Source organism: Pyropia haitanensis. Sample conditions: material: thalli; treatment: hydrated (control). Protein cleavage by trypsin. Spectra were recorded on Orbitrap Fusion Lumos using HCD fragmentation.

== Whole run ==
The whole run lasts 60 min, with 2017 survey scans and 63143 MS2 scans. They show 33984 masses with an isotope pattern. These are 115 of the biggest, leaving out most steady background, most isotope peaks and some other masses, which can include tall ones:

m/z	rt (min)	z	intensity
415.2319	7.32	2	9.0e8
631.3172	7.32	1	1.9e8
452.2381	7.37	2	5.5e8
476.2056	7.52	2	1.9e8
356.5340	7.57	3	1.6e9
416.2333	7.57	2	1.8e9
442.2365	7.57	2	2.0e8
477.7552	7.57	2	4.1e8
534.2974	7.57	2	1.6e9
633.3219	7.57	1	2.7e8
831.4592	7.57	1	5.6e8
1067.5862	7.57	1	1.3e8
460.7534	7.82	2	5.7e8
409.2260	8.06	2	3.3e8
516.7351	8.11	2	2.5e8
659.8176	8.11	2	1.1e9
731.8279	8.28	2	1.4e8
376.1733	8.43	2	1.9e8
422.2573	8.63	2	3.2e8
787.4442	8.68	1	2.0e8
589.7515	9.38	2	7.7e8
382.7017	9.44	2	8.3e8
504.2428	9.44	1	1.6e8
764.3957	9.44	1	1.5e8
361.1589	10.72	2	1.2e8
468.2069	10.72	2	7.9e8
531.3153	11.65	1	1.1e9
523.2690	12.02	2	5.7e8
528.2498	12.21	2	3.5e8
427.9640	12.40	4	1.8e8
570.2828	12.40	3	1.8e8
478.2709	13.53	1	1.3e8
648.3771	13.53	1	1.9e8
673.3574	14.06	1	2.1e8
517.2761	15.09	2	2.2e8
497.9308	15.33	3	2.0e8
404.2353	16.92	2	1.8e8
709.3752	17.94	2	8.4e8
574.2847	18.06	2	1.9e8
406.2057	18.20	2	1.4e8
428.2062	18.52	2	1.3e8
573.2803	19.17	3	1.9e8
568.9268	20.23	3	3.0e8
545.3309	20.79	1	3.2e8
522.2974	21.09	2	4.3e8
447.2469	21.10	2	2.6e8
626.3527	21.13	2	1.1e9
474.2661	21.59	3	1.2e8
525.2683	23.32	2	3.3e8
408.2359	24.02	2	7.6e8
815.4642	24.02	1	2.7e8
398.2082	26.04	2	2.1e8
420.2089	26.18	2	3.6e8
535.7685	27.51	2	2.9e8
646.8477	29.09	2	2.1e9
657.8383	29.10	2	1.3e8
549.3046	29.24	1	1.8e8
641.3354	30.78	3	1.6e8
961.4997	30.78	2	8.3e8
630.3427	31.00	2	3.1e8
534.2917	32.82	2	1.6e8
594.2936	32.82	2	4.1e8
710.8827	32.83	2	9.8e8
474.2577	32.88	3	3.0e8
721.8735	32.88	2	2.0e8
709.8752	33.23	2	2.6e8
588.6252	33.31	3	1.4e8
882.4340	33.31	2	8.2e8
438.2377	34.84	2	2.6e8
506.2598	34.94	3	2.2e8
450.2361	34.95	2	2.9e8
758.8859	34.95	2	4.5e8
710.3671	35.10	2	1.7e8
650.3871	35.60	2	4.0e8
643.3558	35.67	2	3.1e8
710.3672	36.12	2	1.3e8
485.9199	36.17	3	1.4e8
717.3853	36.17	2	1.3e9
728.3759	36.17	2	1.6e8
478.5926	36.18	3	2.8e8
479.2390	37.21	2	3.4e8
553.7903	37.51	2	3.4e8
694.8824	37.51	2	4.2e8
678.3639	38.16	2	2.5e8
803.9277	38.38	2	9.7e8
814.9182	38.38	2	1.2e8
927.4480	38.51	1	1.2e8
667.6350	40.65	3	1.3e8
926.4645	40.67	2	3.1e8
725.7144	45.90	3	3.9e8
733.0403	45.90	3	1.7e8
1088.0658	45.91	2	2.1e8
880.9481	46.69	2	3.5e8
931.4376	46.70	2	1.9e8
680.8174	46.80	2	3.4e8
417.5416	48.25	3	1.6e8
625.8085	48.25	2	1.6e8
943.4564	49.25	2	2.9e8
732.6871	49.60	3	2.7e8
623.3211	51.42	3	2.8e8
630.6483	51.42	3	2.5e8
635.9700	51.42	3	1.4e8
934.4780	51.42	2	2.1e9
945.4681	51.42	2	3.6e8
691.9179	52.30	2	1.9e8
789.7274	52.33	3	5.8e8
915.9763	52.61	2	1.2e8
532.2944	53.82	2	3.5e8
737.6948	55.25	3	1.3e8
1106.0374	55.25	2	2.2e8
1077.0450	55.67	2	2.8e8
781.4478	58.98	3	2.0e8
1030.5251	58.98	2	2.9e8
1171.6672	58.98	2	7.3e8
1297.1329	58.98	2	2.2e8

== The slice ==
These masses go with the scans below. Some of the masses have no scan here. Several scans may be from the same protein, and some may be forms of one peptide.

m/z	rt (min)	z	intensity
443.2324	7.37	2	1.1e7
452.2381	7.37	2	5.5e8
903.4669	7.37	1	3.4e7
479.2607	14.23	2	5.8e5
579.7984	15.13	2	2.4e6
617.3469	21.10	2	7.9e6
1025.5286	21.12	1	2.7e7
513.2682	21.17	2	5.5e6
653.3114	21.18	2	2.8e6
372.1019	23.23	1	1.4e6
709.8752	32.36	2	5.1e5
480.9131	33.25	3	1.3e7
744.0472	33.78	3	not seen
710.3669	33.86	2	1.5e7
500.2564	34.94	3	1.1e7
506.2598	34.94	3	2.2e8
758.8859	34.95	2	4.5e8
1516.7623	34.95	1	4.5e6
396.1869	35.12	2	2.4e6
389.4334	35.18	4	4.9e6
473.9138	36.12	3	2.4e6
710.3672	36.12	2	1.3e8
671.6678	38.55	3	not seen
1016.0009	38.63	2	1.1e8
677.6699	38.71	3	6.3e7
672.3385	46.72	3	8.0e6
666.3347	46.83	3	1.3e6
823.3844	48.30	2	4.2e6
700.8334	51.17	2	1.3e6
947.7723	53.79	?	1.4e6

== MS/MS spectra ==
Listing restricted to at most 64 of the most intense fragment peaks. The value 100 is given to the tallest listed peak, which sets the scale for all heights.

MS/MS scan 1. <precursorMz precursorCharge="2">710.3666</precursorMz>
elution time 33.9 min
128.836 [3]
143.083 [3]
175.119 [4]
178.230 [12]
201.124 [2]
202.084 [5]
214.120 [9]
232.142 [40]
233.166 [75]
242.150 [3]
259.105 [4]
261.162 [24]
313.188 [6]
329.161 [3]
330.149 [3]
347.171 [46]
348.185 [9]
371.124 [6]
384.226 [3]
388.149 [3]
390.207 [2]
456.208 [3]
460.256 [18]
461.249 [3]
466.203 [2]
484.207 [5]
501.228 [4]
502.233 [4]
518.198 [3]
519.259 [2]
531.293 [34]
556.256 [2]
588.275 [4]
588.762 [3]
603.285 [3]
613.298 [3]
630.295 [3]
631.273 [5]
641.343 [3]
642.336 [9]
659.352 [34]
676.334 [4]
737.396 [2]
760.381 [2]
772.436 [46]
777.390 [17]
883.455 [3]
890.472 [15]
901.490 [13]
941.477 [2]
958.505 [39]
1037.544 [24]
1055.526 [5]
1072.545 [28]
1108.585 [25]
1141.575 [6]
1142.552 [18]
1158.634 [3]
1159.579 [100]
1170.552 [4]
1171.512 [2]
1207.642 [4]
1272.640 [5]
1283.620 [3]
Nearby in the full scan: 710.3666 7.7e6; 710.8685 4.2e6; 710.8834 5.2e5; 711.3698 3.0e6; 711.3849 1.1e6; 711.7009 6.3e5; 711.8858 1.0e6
Putative peptide: FLSNGELQAIN[Deamidated]GR (0.99)
From: C-phycocyanin alpha chain (cpcA, Q1XDA9, Pyropia yezoensis)
Assignments: y1 = 175.119, int(LS) = 201.124, int(SN) = 202.084, y2 = 232.142, a2 = 233.166, int(LQ) = 242.150, int(SNG) = 259.105, b2 = 261.162, int(LQA) = 313.188, y3-H2O = 329.161, y3 = 347.171, int(SNGE) = 388.149, y4 = 460.256, b5-NH3 = 502.233, b5 = 519.259, y5 = 531.293, b6-H2O = 630.295, b6-NH3 = 631.273, y6 = 659.352, y7 = 772.436, y8 = 901.490, y9-NH3 = 941.477, y9 = 958.505, y10-NH3 = 1055.526, y10 = 1072.545, y11-H2O = 1141.575, y11-NH3 = 1142.552, y11 = 1159.579

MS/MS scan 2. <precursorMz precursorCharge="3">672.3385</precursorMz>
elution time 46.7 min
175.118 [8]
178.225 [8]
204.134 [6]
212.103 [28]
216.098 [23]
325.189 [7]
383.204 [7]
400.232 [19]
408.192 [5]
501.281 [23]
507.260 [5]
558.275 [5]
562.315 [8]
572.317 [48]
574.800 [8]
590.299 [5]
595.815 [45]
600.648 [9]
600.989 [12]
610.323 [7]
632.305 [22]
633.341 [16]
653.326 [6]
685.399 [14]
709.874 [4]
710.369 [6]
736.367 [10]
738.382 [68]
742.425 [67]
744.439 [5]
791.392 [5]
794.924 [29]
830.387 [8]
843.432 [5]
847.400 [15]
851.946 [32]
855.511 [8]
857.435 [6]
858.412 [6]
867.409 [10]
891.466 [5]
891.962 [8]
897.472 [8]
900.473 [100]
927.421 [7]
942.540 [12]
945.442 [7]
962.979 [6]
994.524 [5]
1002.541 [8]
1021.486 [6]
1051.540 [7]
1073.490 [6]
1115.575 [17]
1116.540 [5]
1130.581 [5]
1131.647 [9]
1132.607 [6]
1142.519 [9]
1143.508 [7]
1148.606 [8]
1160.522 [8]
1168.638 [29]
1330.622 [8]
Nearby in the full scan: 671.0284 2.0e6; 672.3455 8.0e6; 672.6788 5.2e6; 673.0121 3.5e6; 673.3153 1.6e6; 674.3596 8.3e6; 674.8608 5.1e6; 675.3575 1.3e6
Putative peptide: FPYVTQMPGPTYASSAIGK (0.90)
From: C-phycocyanin alpha chain (cpcA, Q1XDA9, Pyropia yezoensis)
Assignments: y2 = 204.134, b3 = 408.192, b4 = 507.260, y6 = 562.315, y12 2+ = 574.800, b5-H2O = 590.299, b6 = 736.367, b7 = 867.409, y9 = 897.472, y10 = 994.524, b9 = 1021.486, y11 = 1051.540, y12-H2O = 1130.581, y12 = 1148.606

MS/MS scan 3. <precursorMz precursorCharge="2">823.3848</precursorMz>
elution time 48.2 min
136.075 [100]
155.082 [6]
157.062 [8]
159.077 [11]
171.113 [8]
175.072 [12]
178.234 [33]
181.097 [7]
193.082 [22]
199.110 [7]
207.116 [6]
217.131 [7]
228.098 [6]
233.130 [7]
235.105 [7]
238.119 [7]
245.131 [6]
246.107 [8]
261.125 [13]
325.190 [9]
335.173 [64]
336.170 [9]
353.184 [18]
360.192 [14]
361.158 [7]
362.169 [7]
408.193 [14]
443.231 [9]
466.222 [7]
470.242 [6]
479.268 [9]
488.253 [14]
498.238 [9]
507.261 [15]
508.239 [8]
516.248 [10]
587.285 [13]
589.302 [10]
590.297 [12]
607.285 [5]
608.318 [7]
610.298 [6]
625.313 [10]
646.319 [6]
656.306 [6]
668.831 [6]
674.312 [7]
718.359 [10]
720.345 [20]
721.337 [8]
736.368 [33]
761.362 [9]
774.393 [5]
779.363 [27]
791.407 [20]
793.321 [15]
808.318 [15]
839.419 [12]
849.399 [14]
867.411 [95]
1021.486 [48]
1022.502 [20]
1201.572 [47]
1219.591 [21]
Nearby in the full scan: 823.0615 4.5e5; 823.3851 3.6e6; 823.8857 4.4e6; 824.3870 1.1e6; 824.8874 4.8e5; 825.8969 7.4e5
Compared with scan 2, the neutral mass is about 369.24 Da lighter. Shared peaks include scan 2's b3, b4, b6, b7 and b9. Moved by the same mass: that scan's y6 to 193.082 (y2 here), y12 to 779.363 (y8 here).
Putative peptide: FPYVTQMPGPTYASS (0.99)
From: C-phycocyanin alpha chain (cpcA, Q1XDA9, Pyropia yezoensis)
Assignments: immonium Y = 136.075, int(PG) = 155.082, int(AS) = 159.077, int(PT-CO) = 171.113, y2-H2O = 175.072, int(PT-H2O) = 181.097, y2 = 193.082, int(PT) = 199.110, a2 = 217.131, int(PY-CO) = 233.130, b2 = 245.131, y3-H2O = 246.107, int(PY) = 261.125, int(PGPT) = 353.184, int(PYV) = 360.192, int(TQM) = 361.158, b3 = 408.193, a4 = 479.268, b4 = 507.261, int(PGPTY) = 516.248, int(PGPTYA) = 587.285, int(PYVTQ) = 589.302, b5-H2O = 590.297, b5 = 608.318, b6-H2O = 718.359, int(PYVTQM) = 720.345, b6 = 736.368, y8 = 779.363, a7 = 839.419, b7-H2O = 849.399, b7 = 867.411, b9 = 1021.486, b11-H2O = 1201.572, b11 = 1219.591

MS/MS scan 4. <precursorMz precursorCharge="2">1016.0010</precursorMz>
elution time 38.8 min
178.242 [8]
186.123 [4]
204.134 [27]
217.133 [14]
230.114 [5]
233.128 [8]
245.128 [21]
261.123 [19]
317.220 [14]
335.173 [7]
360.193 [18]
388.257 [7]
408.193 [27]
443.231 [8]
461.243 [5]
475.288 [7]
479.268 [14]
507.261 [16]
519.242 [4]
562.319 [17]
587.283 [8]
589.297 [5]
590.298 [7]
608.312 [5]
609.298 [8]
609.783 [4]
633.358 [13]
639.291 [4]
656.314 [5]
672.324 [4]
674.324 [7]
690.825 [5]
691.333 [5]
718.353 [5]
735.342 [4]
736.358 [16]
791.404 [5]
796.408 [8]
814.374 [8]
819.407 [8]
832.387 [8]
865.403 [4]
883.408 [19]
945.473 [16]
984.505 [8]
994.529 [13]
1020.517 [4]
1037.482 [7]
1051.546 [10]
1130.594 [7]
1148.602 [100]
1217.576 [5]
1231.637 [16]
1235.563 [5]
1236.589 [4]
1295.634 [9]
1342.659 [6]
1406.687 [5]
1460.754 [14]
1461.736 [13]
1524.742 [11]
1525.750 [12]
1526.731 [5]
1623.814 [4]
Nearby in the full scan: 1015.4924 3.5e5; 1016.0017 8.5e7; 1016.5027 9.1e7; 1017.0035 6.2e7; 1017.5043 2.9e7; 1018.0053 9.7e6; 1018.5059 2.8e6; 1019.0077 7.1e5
Against scan 2, this peptide measures about 15.99 Da heavier. Shared peaks include that scan's b3, b4, b6, y2, y6, y10, y11 and y12. Shifted by that mass: that scan's b7 to 883.408, b9 to 1037.482.
Putative peptide: FPYVTQM[Oxidation]PGPTYASSAIGK (0.98)
From: C-phycocyanin alpha chain (cpcA, Q1XDA9, Pyropia yezoensis)
Assignments: y2-H2O = 186.123, y2 = 204.134, a2 = 217.133, int(TQ) = 230.114, int(PY-CO) = 233.128, b2 = 245.128, int(PY) = 261.123, y3 = 317.220, int(PYV) = 360.193, y4 = 388.257, b3 = 408.193, int(PYVT) = 461.243, y5 = 475.288, a4 = 479.268, b4 = 507.261, y6 = 562.319, int(PGPTYA) = 587.283, int(PYVTQ) = 589.297, b5-H2O = 590.298, b5 = 608.312, y7 = 633.358, b6-H2O = 718.353, b6 = 736.358, b7-CH4SO = 819.407, b7-H2O = 865.403, b7 = 883.408, y10 = 994.529, b9 = 1037.482, y11 = 1051.546, y12-H2O = 1130.594, y12 = 1148.602, b11-H2O = 1217.576, y13-CH4SO = 1231.637, b11 = 1235.563, y13 = 1295.634, y14-NH3 = 1406.687, y15 = 1524.742, y15 isotope = 1525.750, y16 = 1623.814

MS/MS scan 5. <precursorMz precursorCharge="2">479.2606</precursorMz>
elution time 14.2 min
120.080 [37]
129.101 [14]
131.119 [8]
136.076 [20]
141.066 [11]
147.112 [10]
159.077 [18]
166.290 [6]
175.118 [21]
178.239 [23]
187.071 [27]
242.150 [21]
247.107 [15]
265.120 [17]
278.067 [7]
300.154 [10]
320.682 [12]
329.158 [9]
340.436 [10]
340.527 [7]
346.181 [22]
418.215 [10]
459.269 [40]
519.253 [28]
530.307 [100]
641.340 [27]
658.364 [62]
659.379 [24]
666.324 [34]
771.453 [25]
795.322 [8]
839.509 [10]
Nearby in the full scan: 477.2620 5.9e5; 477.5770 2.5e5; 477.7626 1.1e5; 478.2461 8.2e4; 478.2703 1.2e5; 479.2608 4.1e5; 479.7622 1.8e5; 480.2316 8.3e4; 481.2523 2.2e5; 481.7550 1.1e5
Putative peptide: GELQAINGR (0.99)
From: C-phycocyanin alpha chain (cpcA, Q1XDA9, Pyropia yezoensis)
Assignments: a2 = 159.077, y1 = 175.118, b2 = 187.071, int(LQ) = 242.150, b3 = 300.154, y3-NH3 = 329.158, y3 = 346.181, y4 = 459.269, y5 = 530.307, y6-NH3 = 641.340, y6 = 658.364, y7 = 771.453

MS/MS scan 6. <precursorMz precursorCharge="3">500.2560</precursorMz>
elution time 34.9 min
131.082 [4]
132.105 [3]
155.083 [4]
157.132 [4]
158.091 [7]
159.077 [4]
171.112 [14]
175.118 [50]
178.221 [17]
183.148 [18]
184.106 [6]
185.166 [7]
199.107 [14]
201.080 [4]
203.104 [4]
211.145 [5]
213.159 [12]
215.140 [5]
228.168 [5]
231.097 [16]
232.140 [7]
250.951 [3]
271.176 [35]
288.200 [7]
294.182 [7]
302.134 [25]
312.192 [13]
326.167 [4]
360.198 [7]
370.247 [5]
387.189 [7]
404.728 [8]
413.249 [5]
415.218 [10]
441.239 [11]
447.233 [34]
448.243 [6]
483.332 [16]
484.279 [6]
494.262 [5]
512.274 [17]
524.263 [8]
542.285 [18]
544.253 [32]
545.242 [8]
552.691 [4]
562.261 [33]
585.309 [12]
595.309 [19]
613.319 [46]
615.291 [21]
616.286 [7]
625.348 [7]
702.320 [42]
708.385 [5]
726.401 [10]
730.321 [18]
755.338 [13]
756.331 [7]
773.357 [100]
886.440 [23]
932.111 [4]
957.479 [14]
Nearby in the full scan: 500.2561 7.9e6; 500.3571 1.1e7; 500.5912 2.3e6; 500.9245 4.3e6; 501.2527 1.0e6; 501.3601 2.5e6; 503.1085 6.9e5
Putative peptide: TPITEAIASAD[Dehydrated]SQGR (0.75); or TPITEAIAS[Dehydrated]ADSQGR (0.10)
Positional isomers that this scan does not fully resolve.
From: C-phycocyanin alpha chain (cpcA, Q1XDA9, Pyropia yezoensis)
Assignments, assuming the first: int(AS-CO) = 131.082, y1-NH3 = 158.091, int(AS) = 159.077, a2 = 171.112, y1 = 175.118, int(PI-CO) = 183.148, b2 = 199.107, int(TE-CO) = 203.104, int(PI) = 211.145, int(IT) = 215.140, int(TE) = 231.097, y2 = 232.140, b3-H2O = 294.182, int(TEA) = 302.134, b3 = 312.192, y3 = 360.198, int(ITEA) = 415.218, int(PITE) = 441.239, y4 = 447.233, int(PITEA) = 512.274, b5-H2O = 524.263, b5 = 542.285, y5 = 544.253, b6-H2O = 595.309, b6 = 613.319, y6 = 615.291, y7 = 702.320, b7-H2O = 708.385, b7 = 726.401, y8-H2O = 755.338, y8-NH3 = 756.331, y8 = 773.357, y9 = 886.440, y10 = 957.479

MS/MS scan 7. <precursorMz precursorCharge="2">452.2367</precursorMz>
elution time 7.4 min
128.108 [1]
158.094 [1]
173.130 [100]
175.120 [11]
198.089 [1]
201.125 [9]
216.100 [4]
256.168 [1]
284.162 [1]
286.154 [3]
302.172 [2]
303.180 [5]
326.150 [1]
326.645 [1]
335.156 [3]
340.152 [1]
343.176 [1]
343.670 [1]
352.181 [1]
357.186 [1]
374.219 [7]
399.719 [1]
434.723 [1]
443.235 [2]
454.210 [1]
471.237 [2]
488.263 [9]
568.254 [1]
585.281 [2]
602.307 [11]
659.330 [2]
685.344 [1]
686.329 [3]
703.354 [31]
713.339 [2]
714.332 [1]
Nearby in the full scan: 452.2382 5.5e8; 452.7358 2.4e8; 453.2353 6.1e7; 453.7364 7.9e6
Putative peptide: SLTNNAQR (0.99)
From: C-phycocyanin alpha chain (cpcA, Q1XDA9, Pyropia yezoensis)
Assignments: y1-NH3 = 158.094, a2 = 173.130, y1 = 175.120, int(TN-H2O) = 198.089, b2 = 201.125, int(TN) = 216.100, b3-H2O = 284.162, y2-NH3 = 286.154, b3 = 302.172, y2 = 303.180, y6-H2O 2+ = 343.176, y6-NH3 2+ = 343.670, y6 2+ = 352.181, y3 = 374.219, y7-H2O 2+ = 399.719, precursor-H2O 2+ = 443.235, y4-NH3 = 471.237, y4 = 488.263, y5-NH3 = 585.281, y5 = 602.307, y6-H2O = 685.344, y6-NH3 = 686.329, y6 = 703.354

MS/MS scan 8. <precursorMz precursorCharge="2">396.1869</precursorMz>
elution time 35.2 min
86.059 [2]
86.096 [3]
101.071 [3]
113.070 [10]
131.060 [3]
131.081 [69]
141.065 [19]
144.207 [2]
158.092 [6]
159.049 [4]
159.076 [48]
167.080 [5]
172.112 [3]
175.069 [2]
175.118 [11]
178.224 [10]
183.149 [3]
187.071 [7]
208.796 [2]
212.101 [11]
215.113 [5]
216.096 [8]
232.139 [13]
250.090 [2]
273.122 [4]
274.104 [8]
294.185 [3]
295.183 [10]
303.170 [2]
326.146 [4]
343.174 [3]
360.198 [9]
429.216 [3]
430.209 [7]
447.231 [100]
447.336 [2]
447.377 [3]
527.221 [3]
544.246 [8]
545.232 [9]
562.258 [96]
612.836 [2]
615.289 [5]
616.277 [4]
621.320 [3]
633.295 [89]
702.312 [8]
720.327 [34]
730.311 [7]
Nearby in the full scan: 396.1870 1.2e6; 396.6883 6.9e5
Putative peptide: ASADSQGR (0.99)
From: C-phycocyanin alpha chain (cpcA, Q1XDA9, Pyropia yezoensis)
Assignments: immonium Q = 101.071, a2 = 131.081, b2-H2O = 141.065, y1-NH3 = 158.092, b2 = 159.076, y1 = 175.118, int(AD) = 187.071, b3-H2O = 212.101, y2-NH3 = 215.113, int(SQ) = 216.096, y2 = 232.139, y5-NH3 2+ = 273.122, int(SAD) = 274.104, y3-NH3 = 343.174, y3 = 360.198, y4-H2O = 429.216, y4-NH3 = 430.209, y4 = 447.231, y5-H2O = 544.246, y5-NH3 = 545.232, y5 = 562.258, y6-H2O = 615.289, y6 = 633.295, y7-H2O = 702.312, y7 = 720.327

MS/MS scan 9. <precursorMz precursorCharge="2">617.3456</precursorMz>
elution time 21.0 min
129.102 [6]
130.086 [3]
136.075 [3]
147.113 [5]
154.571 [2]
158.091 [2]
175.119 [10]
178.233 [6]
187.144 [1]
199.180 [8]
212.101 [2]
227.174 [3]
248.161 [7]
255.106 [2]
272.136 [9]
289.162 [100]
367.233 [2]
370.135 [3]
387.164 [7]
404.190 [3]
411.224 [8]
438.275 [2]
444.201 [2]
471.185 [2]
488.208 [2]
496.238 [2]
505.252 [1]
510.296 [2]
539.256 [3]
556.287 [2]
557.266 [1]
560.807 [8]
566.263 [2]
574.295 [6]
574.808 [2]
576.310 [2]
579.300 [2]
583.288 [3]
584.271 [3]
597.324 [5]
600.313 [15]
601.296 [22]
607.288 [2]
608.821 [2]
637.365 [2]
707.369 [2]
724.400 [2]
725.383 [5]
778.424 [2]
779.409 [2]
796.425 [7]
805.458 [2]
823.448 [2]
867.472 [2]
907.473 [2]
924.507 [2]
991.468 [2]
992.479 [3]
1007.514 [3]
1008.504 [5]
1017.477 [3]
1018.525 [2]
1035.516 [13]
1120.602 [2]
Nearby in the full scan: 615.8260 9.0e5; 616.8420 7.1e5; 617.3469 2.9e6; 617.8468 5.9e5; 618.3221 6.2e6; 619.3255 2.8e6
Putative peptide: LIT[Dehydrated]GAAQSVYTK (0.85)
From: C-phycocyanin alpha chain (cpcA, Q1XDA9, Pyropia yezoensis)
Assignments: y1-H2O = 129.102, y1-NH3 = 130.086, immonium Y = 136.075, y1 = 147.113, a2 = 199.180, b2 = 227.174, y2 = 248.161, b4 = 367.233, y3 = 411.224, b5 = 438.275, y4 = 510.296, y11 2+ = 560.807, y5 = 597.324, b7 = 637.365, b8-NH3 = 707.369, b8 = 724.400, y6 = 725.383, y7-H2O = 778.424, y7 = 796.425, b9-H2O = 805.458, y8 = 867.472, y10 = 1007.514, y11 = 1120.602

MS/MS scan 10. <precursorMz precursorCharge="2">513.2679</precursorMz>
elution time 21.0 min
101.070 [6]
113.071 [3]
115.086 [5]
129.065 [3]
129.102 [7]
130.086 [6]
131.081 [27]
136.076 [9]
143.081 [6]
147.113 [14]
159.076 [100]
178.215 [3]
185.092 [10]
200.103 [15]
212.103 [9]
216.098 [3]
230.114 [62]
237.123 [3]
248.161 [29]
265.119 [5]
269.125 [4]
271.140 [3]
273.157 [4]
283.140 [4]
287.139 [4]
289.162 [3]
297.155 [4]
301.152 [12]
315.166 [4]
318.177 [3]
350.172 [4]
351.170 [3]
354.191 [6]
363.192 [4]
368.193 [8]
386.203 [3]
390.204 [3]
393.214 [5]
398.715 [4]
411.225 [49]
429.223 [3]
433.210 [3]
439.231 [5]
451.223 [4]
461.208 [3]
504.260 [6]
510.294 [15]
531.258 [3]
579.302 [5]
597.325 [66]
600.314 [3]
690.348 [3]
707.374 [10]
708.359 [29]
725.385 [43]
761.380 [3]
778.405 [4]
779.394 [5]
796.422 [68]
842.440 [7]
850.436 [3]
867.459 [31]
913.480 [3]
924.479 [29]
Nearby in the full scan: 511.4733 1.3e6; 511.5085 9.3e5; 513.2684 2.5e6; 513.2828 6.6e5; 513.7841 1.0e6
Compared with scan 9, this peptide measures about 208.16 Da lighter. The peaks in common include scan 9's y1, y2, y3, y4, y5, y6, y7 and y8. Moved by the same mass: that scan's b4 to 159.076 (b2 here), b5 to 230.114 (b3 here).
Putative peptide: TGAAQSVYTK (0.99)
From: C-phycocyanin alpha chain (cpcA, Q1XDA9, Pyropia yezoensis)
Assignments: immonium Q = 101.070, int(AA-CO) = 115.086, int(GA) = 129.065, y1-H2O = 129.102, y1-NH3 = 130.086, a2 = 131.081, immonium Y = 136.076, int(AA) = 143.081, y1 = 147.113, b2 = 159.076, int(AQ) = 200.103, b3-H2O = 212.103, int(QS) = 216.098, b3 = 230.114, int(YT-CO) = 237.123, y2 = 248.161, int(YT) = 265.119, int(AAQ) = 271.140, a4 = 273.157, b4-H2O = 283.140, int(QSV-H2O) = 297.155, b4 = 301.152, int(QSV) = 315.166, int(SVY) = 350.172, y6-H2O 2+ = 354.191, y6 2+ = 363.192, int(AQSV) = 386.203, y7-NH3 2+ = 390.204, y3-H2O = 393.214, y7 2+ = 398.715, y3 = 411.225, int(SVYT) = 451.223, precursor-H2O 2+ = 504.260, y4 = 510.294, y5 = 597.325, y6-H2O = 707.374, y6-NH3 = 708.359, y6 = 725.385, y7-H2O = 778.405, y7-NH3 = 779.394, y7 = 796.422, y8-NH3 = 850.436, y8 = 867.459, y9 = 924.479

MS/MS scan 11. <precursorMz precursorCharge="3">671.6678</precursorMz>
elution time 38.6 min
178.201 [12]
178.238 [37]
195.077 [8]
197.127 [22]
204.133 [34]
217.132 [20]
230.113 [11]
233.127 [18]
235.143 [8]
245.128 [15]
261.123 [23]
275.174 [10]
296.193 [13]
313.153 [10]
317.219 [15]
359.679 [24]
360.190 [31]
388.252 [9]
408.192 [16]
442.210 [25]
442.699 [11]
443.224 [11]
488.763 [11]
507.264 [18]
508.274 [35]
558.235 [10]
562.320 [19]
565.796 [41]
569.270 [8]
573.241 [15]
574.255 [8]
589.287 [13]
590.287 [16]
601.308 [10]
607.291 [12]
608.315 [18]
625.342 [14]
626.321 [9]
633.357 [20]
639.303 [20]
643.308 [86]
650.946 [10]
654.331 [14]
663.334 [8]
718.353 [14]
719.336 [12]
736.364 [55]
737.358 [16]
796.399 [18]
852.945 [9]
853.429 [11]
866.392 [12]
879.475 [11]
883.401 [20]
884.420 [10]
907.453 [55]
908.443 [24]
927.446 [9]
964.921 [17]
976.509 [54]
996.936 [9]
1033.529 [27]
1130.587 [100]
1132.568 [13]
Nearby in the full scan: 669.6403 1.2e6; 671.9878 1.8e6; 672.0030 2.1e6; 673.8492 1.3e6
Relative to scan 4, the neutral mass is about 18.01 Da lighter. Recurring here: scan 4's b5, b6, b7, y2, y3, y4, y6 and y7. Moved by the same mass: that scan's y10 to 976.509, y11 to 1033.529, y12 to 1130.587.
Putative peptide: FPYVTQM[Oxidation]PGPT[Dehydrated]YASSAIGK (0.85)
From: C-phycocyanin alpha chain (cpcA, Q1XDA9, Pyropia yezoensis)
Assignments: y2 = 204.133, a2 = 217.132, int(TQ) = 230.113, int(PY-CO) = 233.127, b2 = 245.128, int(PY) = 261.123, y3 = 317.219, int(PYV) = 360.190, y4 = 388.252, b3 = 408.192, y10 2+ = 488.763, b4 = 507.264, y6 = 562.320, y12 2+ = 565.796, int(PGPT[Dehydrated]YA) = 569.270, b5-H2O = 590.287, b5 = 608.315, y7 = 633.357, y13 2+ = 639.303, b6-H2O = 718.353, b6-NH3 = 719.336, b6 = 736.364, b7 = 883.401, y10 = 976.509, y11 = 1033.529, y12 = 1130.587

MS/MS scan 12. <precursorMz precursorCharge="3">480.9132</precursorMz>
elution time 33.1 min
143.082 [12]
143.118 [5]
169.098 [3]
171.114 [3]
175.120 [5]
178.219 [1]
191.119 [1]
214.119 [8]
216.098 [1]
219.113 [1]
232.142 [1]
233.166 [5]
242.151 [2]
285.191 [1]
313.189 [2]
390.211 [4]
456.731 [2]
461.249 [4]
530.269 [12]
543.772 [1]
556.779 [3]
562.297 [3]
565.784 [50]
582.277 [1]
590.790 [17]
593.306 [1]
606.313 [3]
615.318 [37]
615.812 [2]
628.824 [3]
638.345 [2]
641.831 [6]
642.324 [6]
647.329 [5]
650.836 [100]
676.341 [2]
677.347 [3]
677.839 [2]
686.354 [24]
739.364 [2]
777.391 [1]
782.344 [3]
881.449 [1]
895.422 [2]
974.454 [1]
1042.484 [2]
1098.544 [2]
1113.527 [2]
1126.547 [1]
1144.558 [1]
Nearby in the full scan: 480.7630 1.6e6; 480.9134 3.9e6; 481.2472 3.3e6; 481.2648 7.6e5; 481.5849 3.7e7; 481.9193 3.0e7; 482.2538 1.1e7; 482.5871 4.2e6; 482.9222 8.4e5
Putative peptide: no reliable match

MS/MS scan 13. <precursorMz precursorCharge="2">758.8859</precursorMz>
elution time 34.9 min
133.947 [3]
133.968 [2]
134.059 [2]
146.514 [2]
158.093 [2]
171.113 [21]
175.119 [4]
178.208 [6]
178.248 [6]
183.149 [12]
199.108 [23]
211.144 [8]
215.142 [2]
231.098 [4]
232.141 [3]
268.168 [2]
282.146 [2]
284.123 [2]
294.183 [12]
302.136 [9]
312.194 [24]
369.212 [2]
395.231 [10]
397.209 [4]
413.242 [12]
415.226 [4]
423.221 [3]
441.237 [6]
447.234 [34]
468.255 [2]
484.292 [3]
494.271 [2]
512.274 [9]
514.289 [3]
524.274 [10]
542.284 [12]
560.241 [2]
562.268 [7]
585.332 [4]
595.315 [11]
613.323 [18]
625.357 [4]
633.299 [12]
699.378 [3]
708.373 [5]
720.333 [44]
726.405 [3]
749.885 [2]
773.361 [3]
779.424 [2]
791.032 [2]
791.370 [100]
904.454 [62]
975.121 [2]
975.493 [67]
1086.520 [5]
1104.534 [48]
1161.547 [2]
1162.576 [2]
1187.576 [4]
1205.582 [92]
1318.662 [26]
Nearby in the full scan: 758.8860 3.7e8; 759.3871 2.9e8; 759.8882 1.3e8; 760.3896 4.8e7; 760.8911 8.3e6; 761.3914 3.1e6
Relative to scan 8, the neutral mass is about 725.40 Da heavier. Recurring here: that scan's y1, y2, y4, y6 and y7.
Putative peptide: TPITEAIASADSQGR (0.99)
From: C-phycocyanin alpha chain (cpcA, Q1XDA9, Pyropia yezoensis)
Assignments: y1-NH3 = 158.093, a2 = 171.113, y1 = 175.119, int(PI-CO) = 183.149, b2 = 199.108, int(PI) = 211.144, int(IT) = 215.142, int(TE) = 231.098, y2 = 232.141, int(TEA-H2O) = 284.123, b3-H2O = 294.183, int(TEA) = 302.136, b3 = 312.194, b4-H2O = 395.231, b4 = 413.242, int(PITE) = 441.237, y4 = 447.234, int(PITEA) = 512.274, a5 = 514.289, b5-H2O = 524.274, b5 = 542.284, b6-H2O = 595.315, b6 = 613.323, int(PITEAI) = 625.357, y6 = 633.299, y7 = 720.333, b7 = 726.405, precursor-H2O 2+ = 749.885, y8-H2O = 773.361, y8 = 791.370, y9 = 904.454, y10 = 975.493, y11-H2O = 1086.520, y11 = 1104.534, y12-H2O = 1187.576, y12 = 1205.582, y13 = 1318.662

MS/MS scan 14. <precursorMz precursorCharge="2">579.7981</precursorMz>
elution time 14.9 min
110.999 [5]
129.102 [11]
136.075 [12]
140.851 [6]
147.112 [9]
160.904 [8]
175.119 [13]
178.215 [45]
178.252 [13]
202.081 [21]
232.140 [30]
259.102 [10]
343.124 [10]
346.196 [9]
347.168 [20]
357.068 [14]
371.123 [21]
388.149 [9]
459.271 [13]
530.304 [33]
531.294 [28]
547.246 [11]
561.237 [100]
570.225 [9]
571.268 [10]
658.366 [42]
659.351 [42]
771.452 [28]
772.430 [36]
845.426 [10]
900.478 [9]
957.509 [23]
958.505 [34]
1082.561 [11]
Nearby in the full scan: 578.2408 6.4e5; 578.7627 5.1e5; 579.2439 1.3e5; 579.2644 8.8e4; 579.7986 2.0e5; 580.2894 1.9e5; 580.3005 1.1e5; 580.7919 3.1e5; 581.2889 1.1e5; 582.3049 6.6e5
Against scan 5, the neutral mass is about 201.07 Da heavier. Shared peaks include that scan's y1, y4, y5, y6 and y7. Moved by the same mass: scan 5's b2 to 388.149 (b4 here).
Putative peptide: SNGELQAINGR (0.99)
From: C-phycocyanin alpha chain (cpcA, Q1XDA9, Pyropia yezoensis)
Assignments: y1 = 175.119, b2 = 202.081, y2 = 232.140, b3 = 259.102, b4-NH3 = 371.123, b4 = 388.149, y4 = 459.271, y5 = 530.304, y6 = 658.366, y7 = 771.452, y8 = 900.478, y9 = 957.509

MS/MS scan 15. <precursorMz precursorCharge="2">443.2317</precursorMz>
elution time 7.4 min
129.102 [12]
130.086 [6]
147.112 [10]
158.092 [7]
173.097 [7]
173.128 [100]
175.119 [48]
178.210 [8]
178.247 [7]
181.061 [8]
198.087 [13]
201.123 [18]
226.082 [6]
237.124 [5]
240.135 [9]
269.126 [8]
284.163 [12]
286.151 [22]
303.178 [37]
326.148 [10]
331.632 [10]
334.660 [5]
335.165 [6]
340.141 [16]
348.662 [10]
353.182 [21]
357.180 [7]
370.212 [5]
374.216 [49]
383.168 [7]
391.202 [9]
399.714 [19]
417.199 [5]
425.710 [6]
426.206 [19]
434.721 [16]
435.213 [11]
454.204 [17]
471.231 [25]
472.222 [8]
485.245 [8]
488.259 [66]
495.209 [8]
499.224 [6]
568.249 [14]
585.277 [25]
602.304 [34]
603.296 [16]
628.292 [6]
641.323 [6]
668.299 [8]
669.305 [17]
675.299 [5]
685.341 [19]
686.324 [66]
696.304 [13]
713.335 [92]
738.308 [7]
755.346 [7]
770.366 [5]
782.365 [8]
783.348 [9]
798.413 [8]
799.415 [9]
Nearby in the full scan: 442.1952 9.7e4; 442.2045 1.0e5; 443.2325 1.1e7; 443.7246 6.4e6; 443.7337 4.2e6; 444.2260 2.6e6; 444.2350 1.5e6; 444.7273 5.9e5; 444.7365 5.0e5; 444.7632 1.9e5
Against scan 7, the neutral mass is about 18.01 Da lighter. Shared peaks include scan 7's b2, y1, y2, y3, y4 and y5. Moved by the same mass: scan 7's b3 to 284.163, y6 to 685.341.
Putative peptide: SLT[Dehydrated]NNAQR (0.85)
From: C-phycocyanin alpha chain (cpcA, Q1XDA9, Pyropia yezoensis)
Assignments: y1-NH3 = 158.092, a2 = 173.128, y1 = 175.119, int(T[Dehydrated]N) = 198.087, b2 = 201.123, b3 = 284.163, y2-NH3 = 286.151, y2 = 303.178, y6-NH3 2+ = 334.660, y3 = 374.216, int(T[Dehydrated]NNA) = 383.168, y7-NH3 2+ = 391.202, y7 2+ = 399.714, precursor-NH3 2+ = 434.721, y4-NH3 = 471.231, y4 = 488.259, y5-NH3 = 585.277, y5 = 602.304, y6 = 685.341, y7 = 798.413

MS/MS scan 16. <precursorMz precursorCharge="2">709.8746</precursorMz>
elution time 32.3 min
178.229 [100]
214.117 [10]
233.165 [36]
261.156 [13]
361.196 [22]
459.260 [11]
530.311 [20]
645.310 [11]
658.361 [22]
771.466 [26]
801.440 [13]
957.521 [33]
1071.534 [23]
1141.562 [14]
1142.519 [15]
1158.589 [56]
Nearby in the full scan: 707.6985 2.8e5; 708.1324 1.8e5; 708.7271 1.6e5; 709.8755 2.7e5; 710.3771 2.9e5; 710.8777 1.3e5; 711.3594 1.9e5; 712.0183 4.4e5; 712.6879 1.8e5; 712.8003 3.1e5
Relative to scan 1, this peptide measures about 0.98 Da lighter. Shared peaks include scan 1's b2. Shifted by that mass: that scan's y5 to 530.311, y6 to 658.361, y9 to 957.521, y11 to 1158.589.
Putative peptide: FLSNGELQAINGR (0.99)
From: C-phycocyanin alpha chain (cpcA, Q1XDA9, Pyropia yezoensis)
Assignments: a2 = 233.165, b2 = 261.156, y4 = 459.260, y5 = 530.311, y6 = 658.361, y9 = 957.521, y10 = 1071.534, y11-NH3 = 1141.562, y11 = 1158.589

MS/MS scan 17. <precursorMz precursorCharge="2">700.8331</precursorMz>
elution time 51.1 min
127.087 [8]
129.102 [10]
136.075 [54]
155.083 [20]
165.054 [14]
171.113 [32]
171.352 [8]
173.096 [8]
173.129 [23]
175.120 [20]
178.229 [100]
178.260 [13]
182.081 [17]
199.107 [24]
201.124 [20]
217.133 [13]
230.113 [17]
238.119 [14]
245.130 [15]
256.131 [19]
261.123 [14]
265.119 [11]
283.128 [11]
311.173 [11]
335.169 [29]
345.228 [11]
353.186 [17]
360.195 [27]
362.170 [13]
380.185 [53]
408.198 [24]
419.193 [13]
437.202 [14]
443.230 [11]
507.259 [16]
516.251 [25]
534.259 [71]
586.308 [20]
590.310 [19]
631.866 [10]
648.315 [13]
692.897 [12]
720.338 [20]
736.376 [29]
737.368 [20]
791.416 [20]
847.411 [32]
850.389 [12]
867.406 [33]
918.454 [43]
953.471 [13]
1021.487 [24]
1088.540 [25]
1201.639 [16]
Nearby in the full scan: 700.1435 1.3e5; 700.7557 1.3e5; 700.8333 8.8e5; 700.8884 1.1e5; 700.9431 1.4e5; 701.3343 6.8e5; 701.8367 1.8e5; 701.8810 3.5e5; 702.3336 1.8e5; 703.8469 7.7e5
Relative to scan 3, the neutral mass is about 245.10 Da lighter. Shared peaks include scan 3's b2, b3, b4, b6, b7 and b9. Moved by the same mass: scan 3's y8 to 534.259 (y5 here).
Putative peptide: FPYVTQMPGPTY (0.99)
From: C-phycocyanin alpha chain (cpcA, Q1XDA9, Pyropia yezoensis)
Assignments: immonium Y = 136.075, y1 = 182.081, a2 = 217.133, int(GPT-H2O) = 238.119, b2 = 245.130, int(GPT) = 256.131, y2-H2O = 265.119, y2 = 283.128, int(PGPT) = 353.186, int(PYV) = 360.195, y3-H2O = 362.170, y3 = 380.185, b3 = 408.198, y4-H2O = 419.193, y4 = 437.202, b4 = 507.259, y5-H2O = 516.251, y5 = 534.259, b5-H2O = 590.310, int(PYVTQM) = 720.338, b6 = 736.376, b7-NH3 = 850.389, b7 = 867.406, b9 = 1021.487

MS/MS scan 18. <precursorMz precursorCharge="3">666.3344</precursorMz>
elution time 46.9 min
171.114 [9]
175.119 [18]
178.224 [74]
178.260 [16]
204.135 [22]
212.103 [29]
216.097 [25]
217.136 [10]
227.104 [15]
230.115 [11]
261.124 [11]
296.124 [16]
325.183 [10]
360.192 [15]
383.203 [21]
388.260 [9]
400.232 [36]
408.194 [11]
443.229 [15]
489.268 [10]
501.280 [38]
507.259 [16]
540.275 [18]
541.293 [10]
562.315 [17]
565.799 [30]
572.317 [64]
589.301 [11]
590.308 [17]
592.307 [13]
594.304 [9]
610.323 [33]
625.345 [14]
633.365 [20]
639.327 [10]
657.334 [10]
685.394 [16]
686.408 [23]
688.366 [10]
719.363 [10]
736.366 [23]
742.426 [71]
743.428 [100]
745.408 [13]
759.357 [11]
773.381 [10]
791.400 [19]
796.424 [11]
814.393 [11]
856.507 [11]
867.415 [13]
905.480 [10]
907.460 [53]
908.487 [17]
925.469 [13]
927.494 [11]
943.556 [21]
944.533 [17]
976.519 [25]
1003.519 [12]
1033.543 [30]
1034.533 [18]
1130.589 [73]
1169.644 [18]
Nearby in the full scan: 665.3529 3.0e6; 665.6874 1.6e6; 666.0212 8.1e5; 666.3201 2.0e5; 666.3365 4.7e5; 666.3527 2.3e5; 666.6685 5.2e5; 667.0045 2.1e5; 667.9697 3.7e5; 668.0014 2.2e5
Relative to scan 11, this peptide measures about 16.00 Da lighter. Shared peaks include scan 11's y2, y4, y6, y7, y10, y11, y12 and y12 2+. Shifted by that mass: that scan's b7 to 867.415.
Putative peptide: FPYVTQMPGPT[Dehydrated]YASSAIGK (0.85)
From: C-phycocyanin alpha chain (cpcA, Q1XDA9, Pyropia yezoensis)
Assignments: y2 = 204.135, a2 = 217.136, int(PYV) = 360.192, y4 = 388.260, b3 = 408.194, b4 = 507.259, y6 = 562.315, y12 2+ = 565.799, int(PYVTQ) = 589.301, b5-H2O = 590.308, y7 = 633.365, b6 = 736.366, y8 = 796.424, b7 = 867.415, y18 2+ = 925.469, y10 = 976.519, y11 = 1033.543, y12 = 1130.589

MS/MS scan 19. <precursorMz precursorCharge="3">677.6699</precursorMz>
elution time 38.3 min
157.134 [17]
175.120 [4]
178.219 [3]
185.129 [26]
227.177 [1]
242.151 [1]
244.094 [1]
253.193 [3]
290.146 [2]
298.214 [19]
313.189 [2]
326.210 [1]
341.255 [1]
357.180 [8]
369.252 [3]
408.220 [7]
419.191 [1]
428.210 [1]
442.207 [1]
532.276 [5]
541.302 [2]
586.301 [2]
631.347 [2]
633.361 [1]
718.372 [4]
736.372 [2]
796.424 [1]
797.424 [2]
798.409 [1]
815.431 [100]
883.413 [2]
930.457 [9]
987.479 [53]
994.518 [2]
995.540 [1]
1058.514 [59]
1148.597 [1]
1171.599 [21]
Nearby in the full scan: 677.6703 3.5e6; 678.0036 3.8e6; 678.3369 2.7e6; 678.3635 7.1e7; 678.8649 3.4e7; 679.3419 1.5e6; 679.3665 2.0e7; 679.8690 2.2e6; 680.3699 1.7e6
Same neutral mass as scan 4, in a different charge state and at about the same time. The peaks in common include scan 4's b6, b7, y7, y10 and y12.
Putative peptide: FPYVTQM[Oxidation]PGPTYASSAIGK (0.90)
From: C-phycocyanin alpha chain (cpcA, Q1XDA9, Pyropia yezoensis)
Assignments: y7 = 633.361, b6-H2O = 718.372, b6 = 736.372, y8 = 796.424, b7 = 883.413, y10 = 994.518, y12 = 1148.597

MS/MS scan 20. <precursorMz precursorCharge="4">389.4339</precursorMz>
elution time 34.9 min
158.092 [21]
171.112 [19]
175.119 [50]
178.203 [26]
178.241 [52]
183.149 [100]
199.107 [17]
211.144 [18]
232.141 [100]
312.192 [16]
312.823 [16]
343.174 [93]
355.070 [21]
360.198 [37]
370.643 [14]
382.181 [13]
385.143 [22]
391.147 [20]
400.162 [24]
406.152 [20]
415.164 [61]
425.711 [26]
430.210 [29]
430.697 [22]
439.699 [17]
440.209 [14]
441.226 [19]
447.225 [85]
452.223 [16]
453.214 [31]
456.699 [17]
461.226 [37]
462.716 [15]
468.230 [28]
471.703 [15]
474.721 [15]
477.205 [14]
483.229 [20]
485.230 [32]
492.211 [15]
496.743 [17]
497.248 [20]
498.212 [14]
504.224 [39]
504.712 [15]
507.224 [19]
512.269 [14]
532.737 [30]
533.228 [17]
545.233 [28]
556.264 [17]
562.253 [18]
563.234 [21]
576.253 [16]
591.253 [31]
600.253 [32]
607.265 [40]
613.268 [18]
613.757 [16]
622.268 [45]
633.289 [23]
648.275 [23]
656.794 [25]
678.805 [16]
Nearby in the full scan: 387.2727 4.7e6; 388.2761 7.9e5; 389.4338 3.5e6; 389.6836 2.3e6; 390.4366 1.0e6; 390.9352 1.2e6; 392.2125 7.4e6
Putative peptide: not identified

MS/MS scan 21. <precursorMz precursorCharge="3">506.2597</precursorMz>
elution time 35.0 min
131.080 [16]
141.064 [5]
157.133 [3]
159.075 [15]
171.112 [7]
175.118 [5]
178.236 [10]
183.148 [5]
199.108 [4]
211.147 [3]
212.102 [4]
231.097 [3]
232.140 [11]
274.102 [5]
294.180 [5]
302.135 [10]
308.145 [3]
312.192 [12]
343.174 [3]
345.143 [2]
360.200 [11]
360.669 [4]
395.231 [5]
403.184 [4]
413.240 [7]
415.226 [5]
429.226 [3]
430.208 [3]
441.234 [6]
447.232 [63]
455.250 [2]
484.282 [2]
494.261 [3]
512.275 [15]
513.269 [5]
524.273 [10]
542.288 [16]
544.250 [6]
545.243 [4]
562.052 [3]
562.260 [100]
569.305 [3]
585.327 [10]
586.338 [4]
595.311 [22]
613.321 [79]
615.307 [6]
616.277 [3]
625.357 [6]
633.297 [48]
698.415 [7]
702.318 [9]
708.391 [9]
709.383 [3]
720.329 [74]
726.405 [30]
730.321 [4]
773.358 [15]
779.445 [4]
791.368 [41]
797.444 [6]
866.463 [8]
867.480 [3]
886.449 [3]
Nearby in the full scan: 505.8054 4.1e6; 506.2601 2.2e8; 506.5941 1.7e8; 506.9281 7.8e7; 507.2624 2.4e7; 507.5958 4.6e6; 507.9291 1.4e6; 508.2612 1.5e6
Same neutral mass as scan 13, at another charge and at about the same time. The peaks in common include scan 13's b6, b7, y1, y2, y4, y6, y7 and y8.
Putative peptide: TPITEAIASADSQGR (0.99)
From: C-phycocyanin alpha chain (cpcA, Q1XDA9, Pyropia yezoensis)
Assignments: int(AS-CO) = 131.080, int(AS) = 159.075, a2 = 171.112, y1 = 175.118, b2 = 199.108, int(TE) = 231.097, y2 = 232.140, int(SAD) = 274.102, b3-H2O = 294.180, int(TEA) = 302.135, y6-H2O 2+ = 308.145, b3 = 312.192, y3-NH3 = 343.174, int(ASAD) = 345.143, y3 = 360.200, y7 2+ = 360.669, b4-H2O = 395.231, b4 = 413.240, y4-H2O = 429.226, y4-NH3 = 430.208, int(PITE) = 441.234, y4 = 447.232, int(PITEA) = 512.275, b5-H2O = 524.273, b5 = 542.288, y5-H2O = 544.250, y5 = 562.260, a6 = 585.327, b6-H2O = 595.311, b6 = 613.321, int(PITEAI) = 625.357, y6 = 633.297, a7 = 698.415, y7-H2O = 702.318, b7-H2O = 708.391, y7 = 720.329, b7 = 726.405, y8-H2O = 773.358, y8 = 791.368, b8 = 797.444, b9-H2O = 866.463, y9-H2O = 886.449

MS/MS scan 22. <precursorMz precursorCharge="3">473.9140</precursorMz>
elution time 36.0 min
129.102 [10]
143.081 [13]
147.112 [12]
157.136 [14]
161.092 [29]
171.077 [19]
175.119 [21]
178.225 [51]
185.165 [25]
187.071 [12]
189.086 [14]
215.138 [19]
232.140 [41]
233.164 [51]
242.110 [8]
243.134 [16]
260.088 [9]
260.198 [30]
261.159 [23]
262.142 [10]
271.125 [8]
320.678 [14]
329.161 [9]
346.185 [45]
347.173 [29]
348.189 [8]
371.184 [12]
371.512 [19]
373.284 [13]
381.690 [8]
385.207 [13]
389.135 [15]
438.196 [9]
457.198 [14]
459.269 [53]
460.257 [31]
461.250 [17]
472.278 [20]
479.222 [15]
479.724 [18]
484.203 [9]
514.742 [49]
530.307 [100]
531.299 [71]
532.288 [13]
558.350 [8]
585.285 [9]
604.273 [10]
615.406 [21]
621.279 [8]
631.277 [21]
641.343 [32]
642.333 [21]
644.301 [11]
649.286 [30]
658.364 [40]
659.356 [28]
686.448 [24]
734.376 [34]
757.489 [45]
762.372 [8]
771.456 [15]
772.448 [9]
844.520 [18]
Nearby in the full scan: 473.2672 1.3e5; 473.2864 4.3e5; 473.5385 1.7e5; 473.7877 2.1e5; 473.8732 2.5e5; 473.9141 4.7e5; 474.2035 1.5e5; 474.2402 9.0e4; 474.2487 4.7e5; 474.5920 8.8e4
Same neutral mass as scan 1, at another charge, but 2 min later. A modification may sit on another residue here, which would move the fragments between the two sites. Recurring here: that scan's b2, y1 and y2.
Putative peptide: FLSN[Deamidated]GELQAINGR (0.95)
From: C-phycocyanin alpha chain (cpcA, Q1XDA9, Pyropia yezoensis)
Assignments: y1 = 175.119, y2 = 232.140, a2 = 233.164, int(SN[Deamidated]G) = 260.088, b2 = 261.159, y3-NH3 = 329.161, y3 = 346.185, b3 = 348.189, int(SN[Deamidated]GE) = 389.135, y4 = 459.269, y5 = 530.307, b6-H2O = 631.277, y6-NH3 = 641.343, b6 = 649.286, y6 = 658.364, a7 = 734.376, b7 = 762.372, y7 = 771.456

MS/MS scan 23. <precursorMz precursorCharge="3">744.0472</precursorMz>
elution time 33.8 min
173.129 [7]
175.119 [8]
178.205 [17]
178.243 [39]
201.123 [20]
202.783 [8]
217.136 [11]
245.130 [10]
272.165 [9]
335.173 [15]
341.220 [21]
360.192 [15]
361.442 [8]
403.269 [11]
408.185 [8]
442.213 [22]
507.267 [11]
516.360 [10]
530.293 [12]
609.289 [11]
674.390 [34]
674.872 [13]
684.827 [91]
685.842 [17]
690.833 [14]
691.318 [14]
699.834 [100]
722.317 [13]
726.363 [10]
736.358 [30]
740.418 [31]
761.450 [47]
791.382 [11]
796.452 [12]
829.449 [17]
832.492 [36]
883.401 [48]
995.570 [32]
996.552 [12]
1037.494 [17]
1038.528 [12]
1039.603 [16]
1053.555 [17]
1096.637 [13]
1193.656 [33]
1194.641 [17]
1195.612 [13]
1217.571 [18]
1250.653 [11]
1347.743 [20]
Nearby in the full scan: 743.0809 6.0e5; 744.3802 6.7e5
Compared with scan 19, the neutral mass is about 199.13 Da heavier. Shared peaks include that scan's b6 and b7. Moved by the same mass: scan 19's y7 to 832.492 (y9 here), y8 to 995.570 (y10 here), y10 to 1193.656 (y12 here), y12 to 1347.743 (y14 here).
Putative peptide: FPYVTQM[Oxidation]PGPTYASSAIGKAK (0.99)
From: C-phycocyanin alpha chain (cpcA, Q1XDA9, Pyropia yezoensis)
Assignments: y2-NH3 = 201.123, a2 = 217.136, b2 = 245.130, int(PYV) = 360.192, y4 = 403.269, b3 = 408.185, b4 = 507.267, y5 = 516.360, b6 = 736.358, y8 = 761.450, y9 = 832.492, b7 = 883.401, y10 = 995.570, b9 = 1037.494, y12 = 1193.656, b11-H2O = 1217.571, y13 = 1250.653, y14 = 1347.743

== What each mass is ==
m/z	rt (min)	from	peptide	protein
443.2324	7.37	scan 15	SLT[Dehydrated]NNAQR	cpcA
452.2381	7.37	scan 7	SLTNNAQR	cpcA
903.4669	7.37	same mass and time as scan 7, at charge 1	SLTNNAQR	cpcA
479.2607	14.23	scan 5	GELQAINGR	cpcA
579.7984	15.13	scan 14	SNGELQAINGR	cpcA
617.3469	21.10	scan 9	LIT[Dehydrated]GAAQSVYTK	cpcA
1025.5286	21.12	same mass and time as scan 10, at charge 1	TGAAQSVYTK	cpcA
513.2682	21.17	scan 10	TGAAQSVYTK	cpcA
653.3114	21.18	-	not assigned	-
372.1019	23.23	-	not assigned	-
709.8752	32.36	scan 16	FLSNGELQAINGR	cpcA
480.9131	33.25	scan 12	not assigned	-
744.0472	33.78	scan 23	FPYVTQM[Oxidation]PGPTYASSAIGKAK	cpcA
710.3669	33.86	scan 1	FLSNGELQAIN[Deamidated]GR	cpcA
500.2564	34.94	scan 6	TPITEAIASAD[Dehydrated]SQGR (site uncertain)	cpcA
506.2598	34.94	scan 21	TPITEAIASADSQGR	cpcA
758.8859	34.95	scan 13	TPITEAIASADSQGR	cpcA
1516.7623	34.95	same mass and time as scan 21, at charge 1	TPITEAIASADSQGR	cpcA
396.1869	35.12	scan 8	ASADSQGR	cpcA
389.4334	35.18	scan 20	not assigned	-
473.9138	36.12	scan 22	FLSN[Deamidated]GELQAINGR	cpcA
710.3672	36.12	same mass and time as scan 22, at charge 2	FLSN[Deamidated]GELQAINGR	cpcA
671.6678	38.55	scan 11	FPYVTQM[Oxidation]PGPT[Dehydrated]YASSAIGK	cpcA
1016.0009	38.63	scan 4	FPYVTQM[Oxidation]PGPTYASSAIGK	cpcA
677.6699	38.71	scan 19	FPYVTQM[Oxidation]PGPTYASSAIGK	cpcA
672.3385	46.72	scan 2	FPYVTQMPGPTYASSAIGK	cpcA
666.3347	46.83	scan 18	FPYVTQMPGPT[Dehydrated]YASSAIGK	cpcA
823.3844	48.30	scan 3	FPYVTQMPGPTYASS	cpcA
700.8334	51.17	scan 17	FPYVTQMPGPTY	cpcA
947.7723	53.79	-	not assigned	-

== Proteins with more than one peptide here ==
- Scans 1, 2, 3, 4, 5, 6, 7, 8, 9, 10, 11, 13, 14, 15, 16, 17, 18, 19, 21, 22 and 23: 12 peptides of C-phycocyanin alpha chain (cpcA, Q1XDA9, Pyropia yezoensis). These scans cover residues 3-30 and 43-83 of its 162 residues.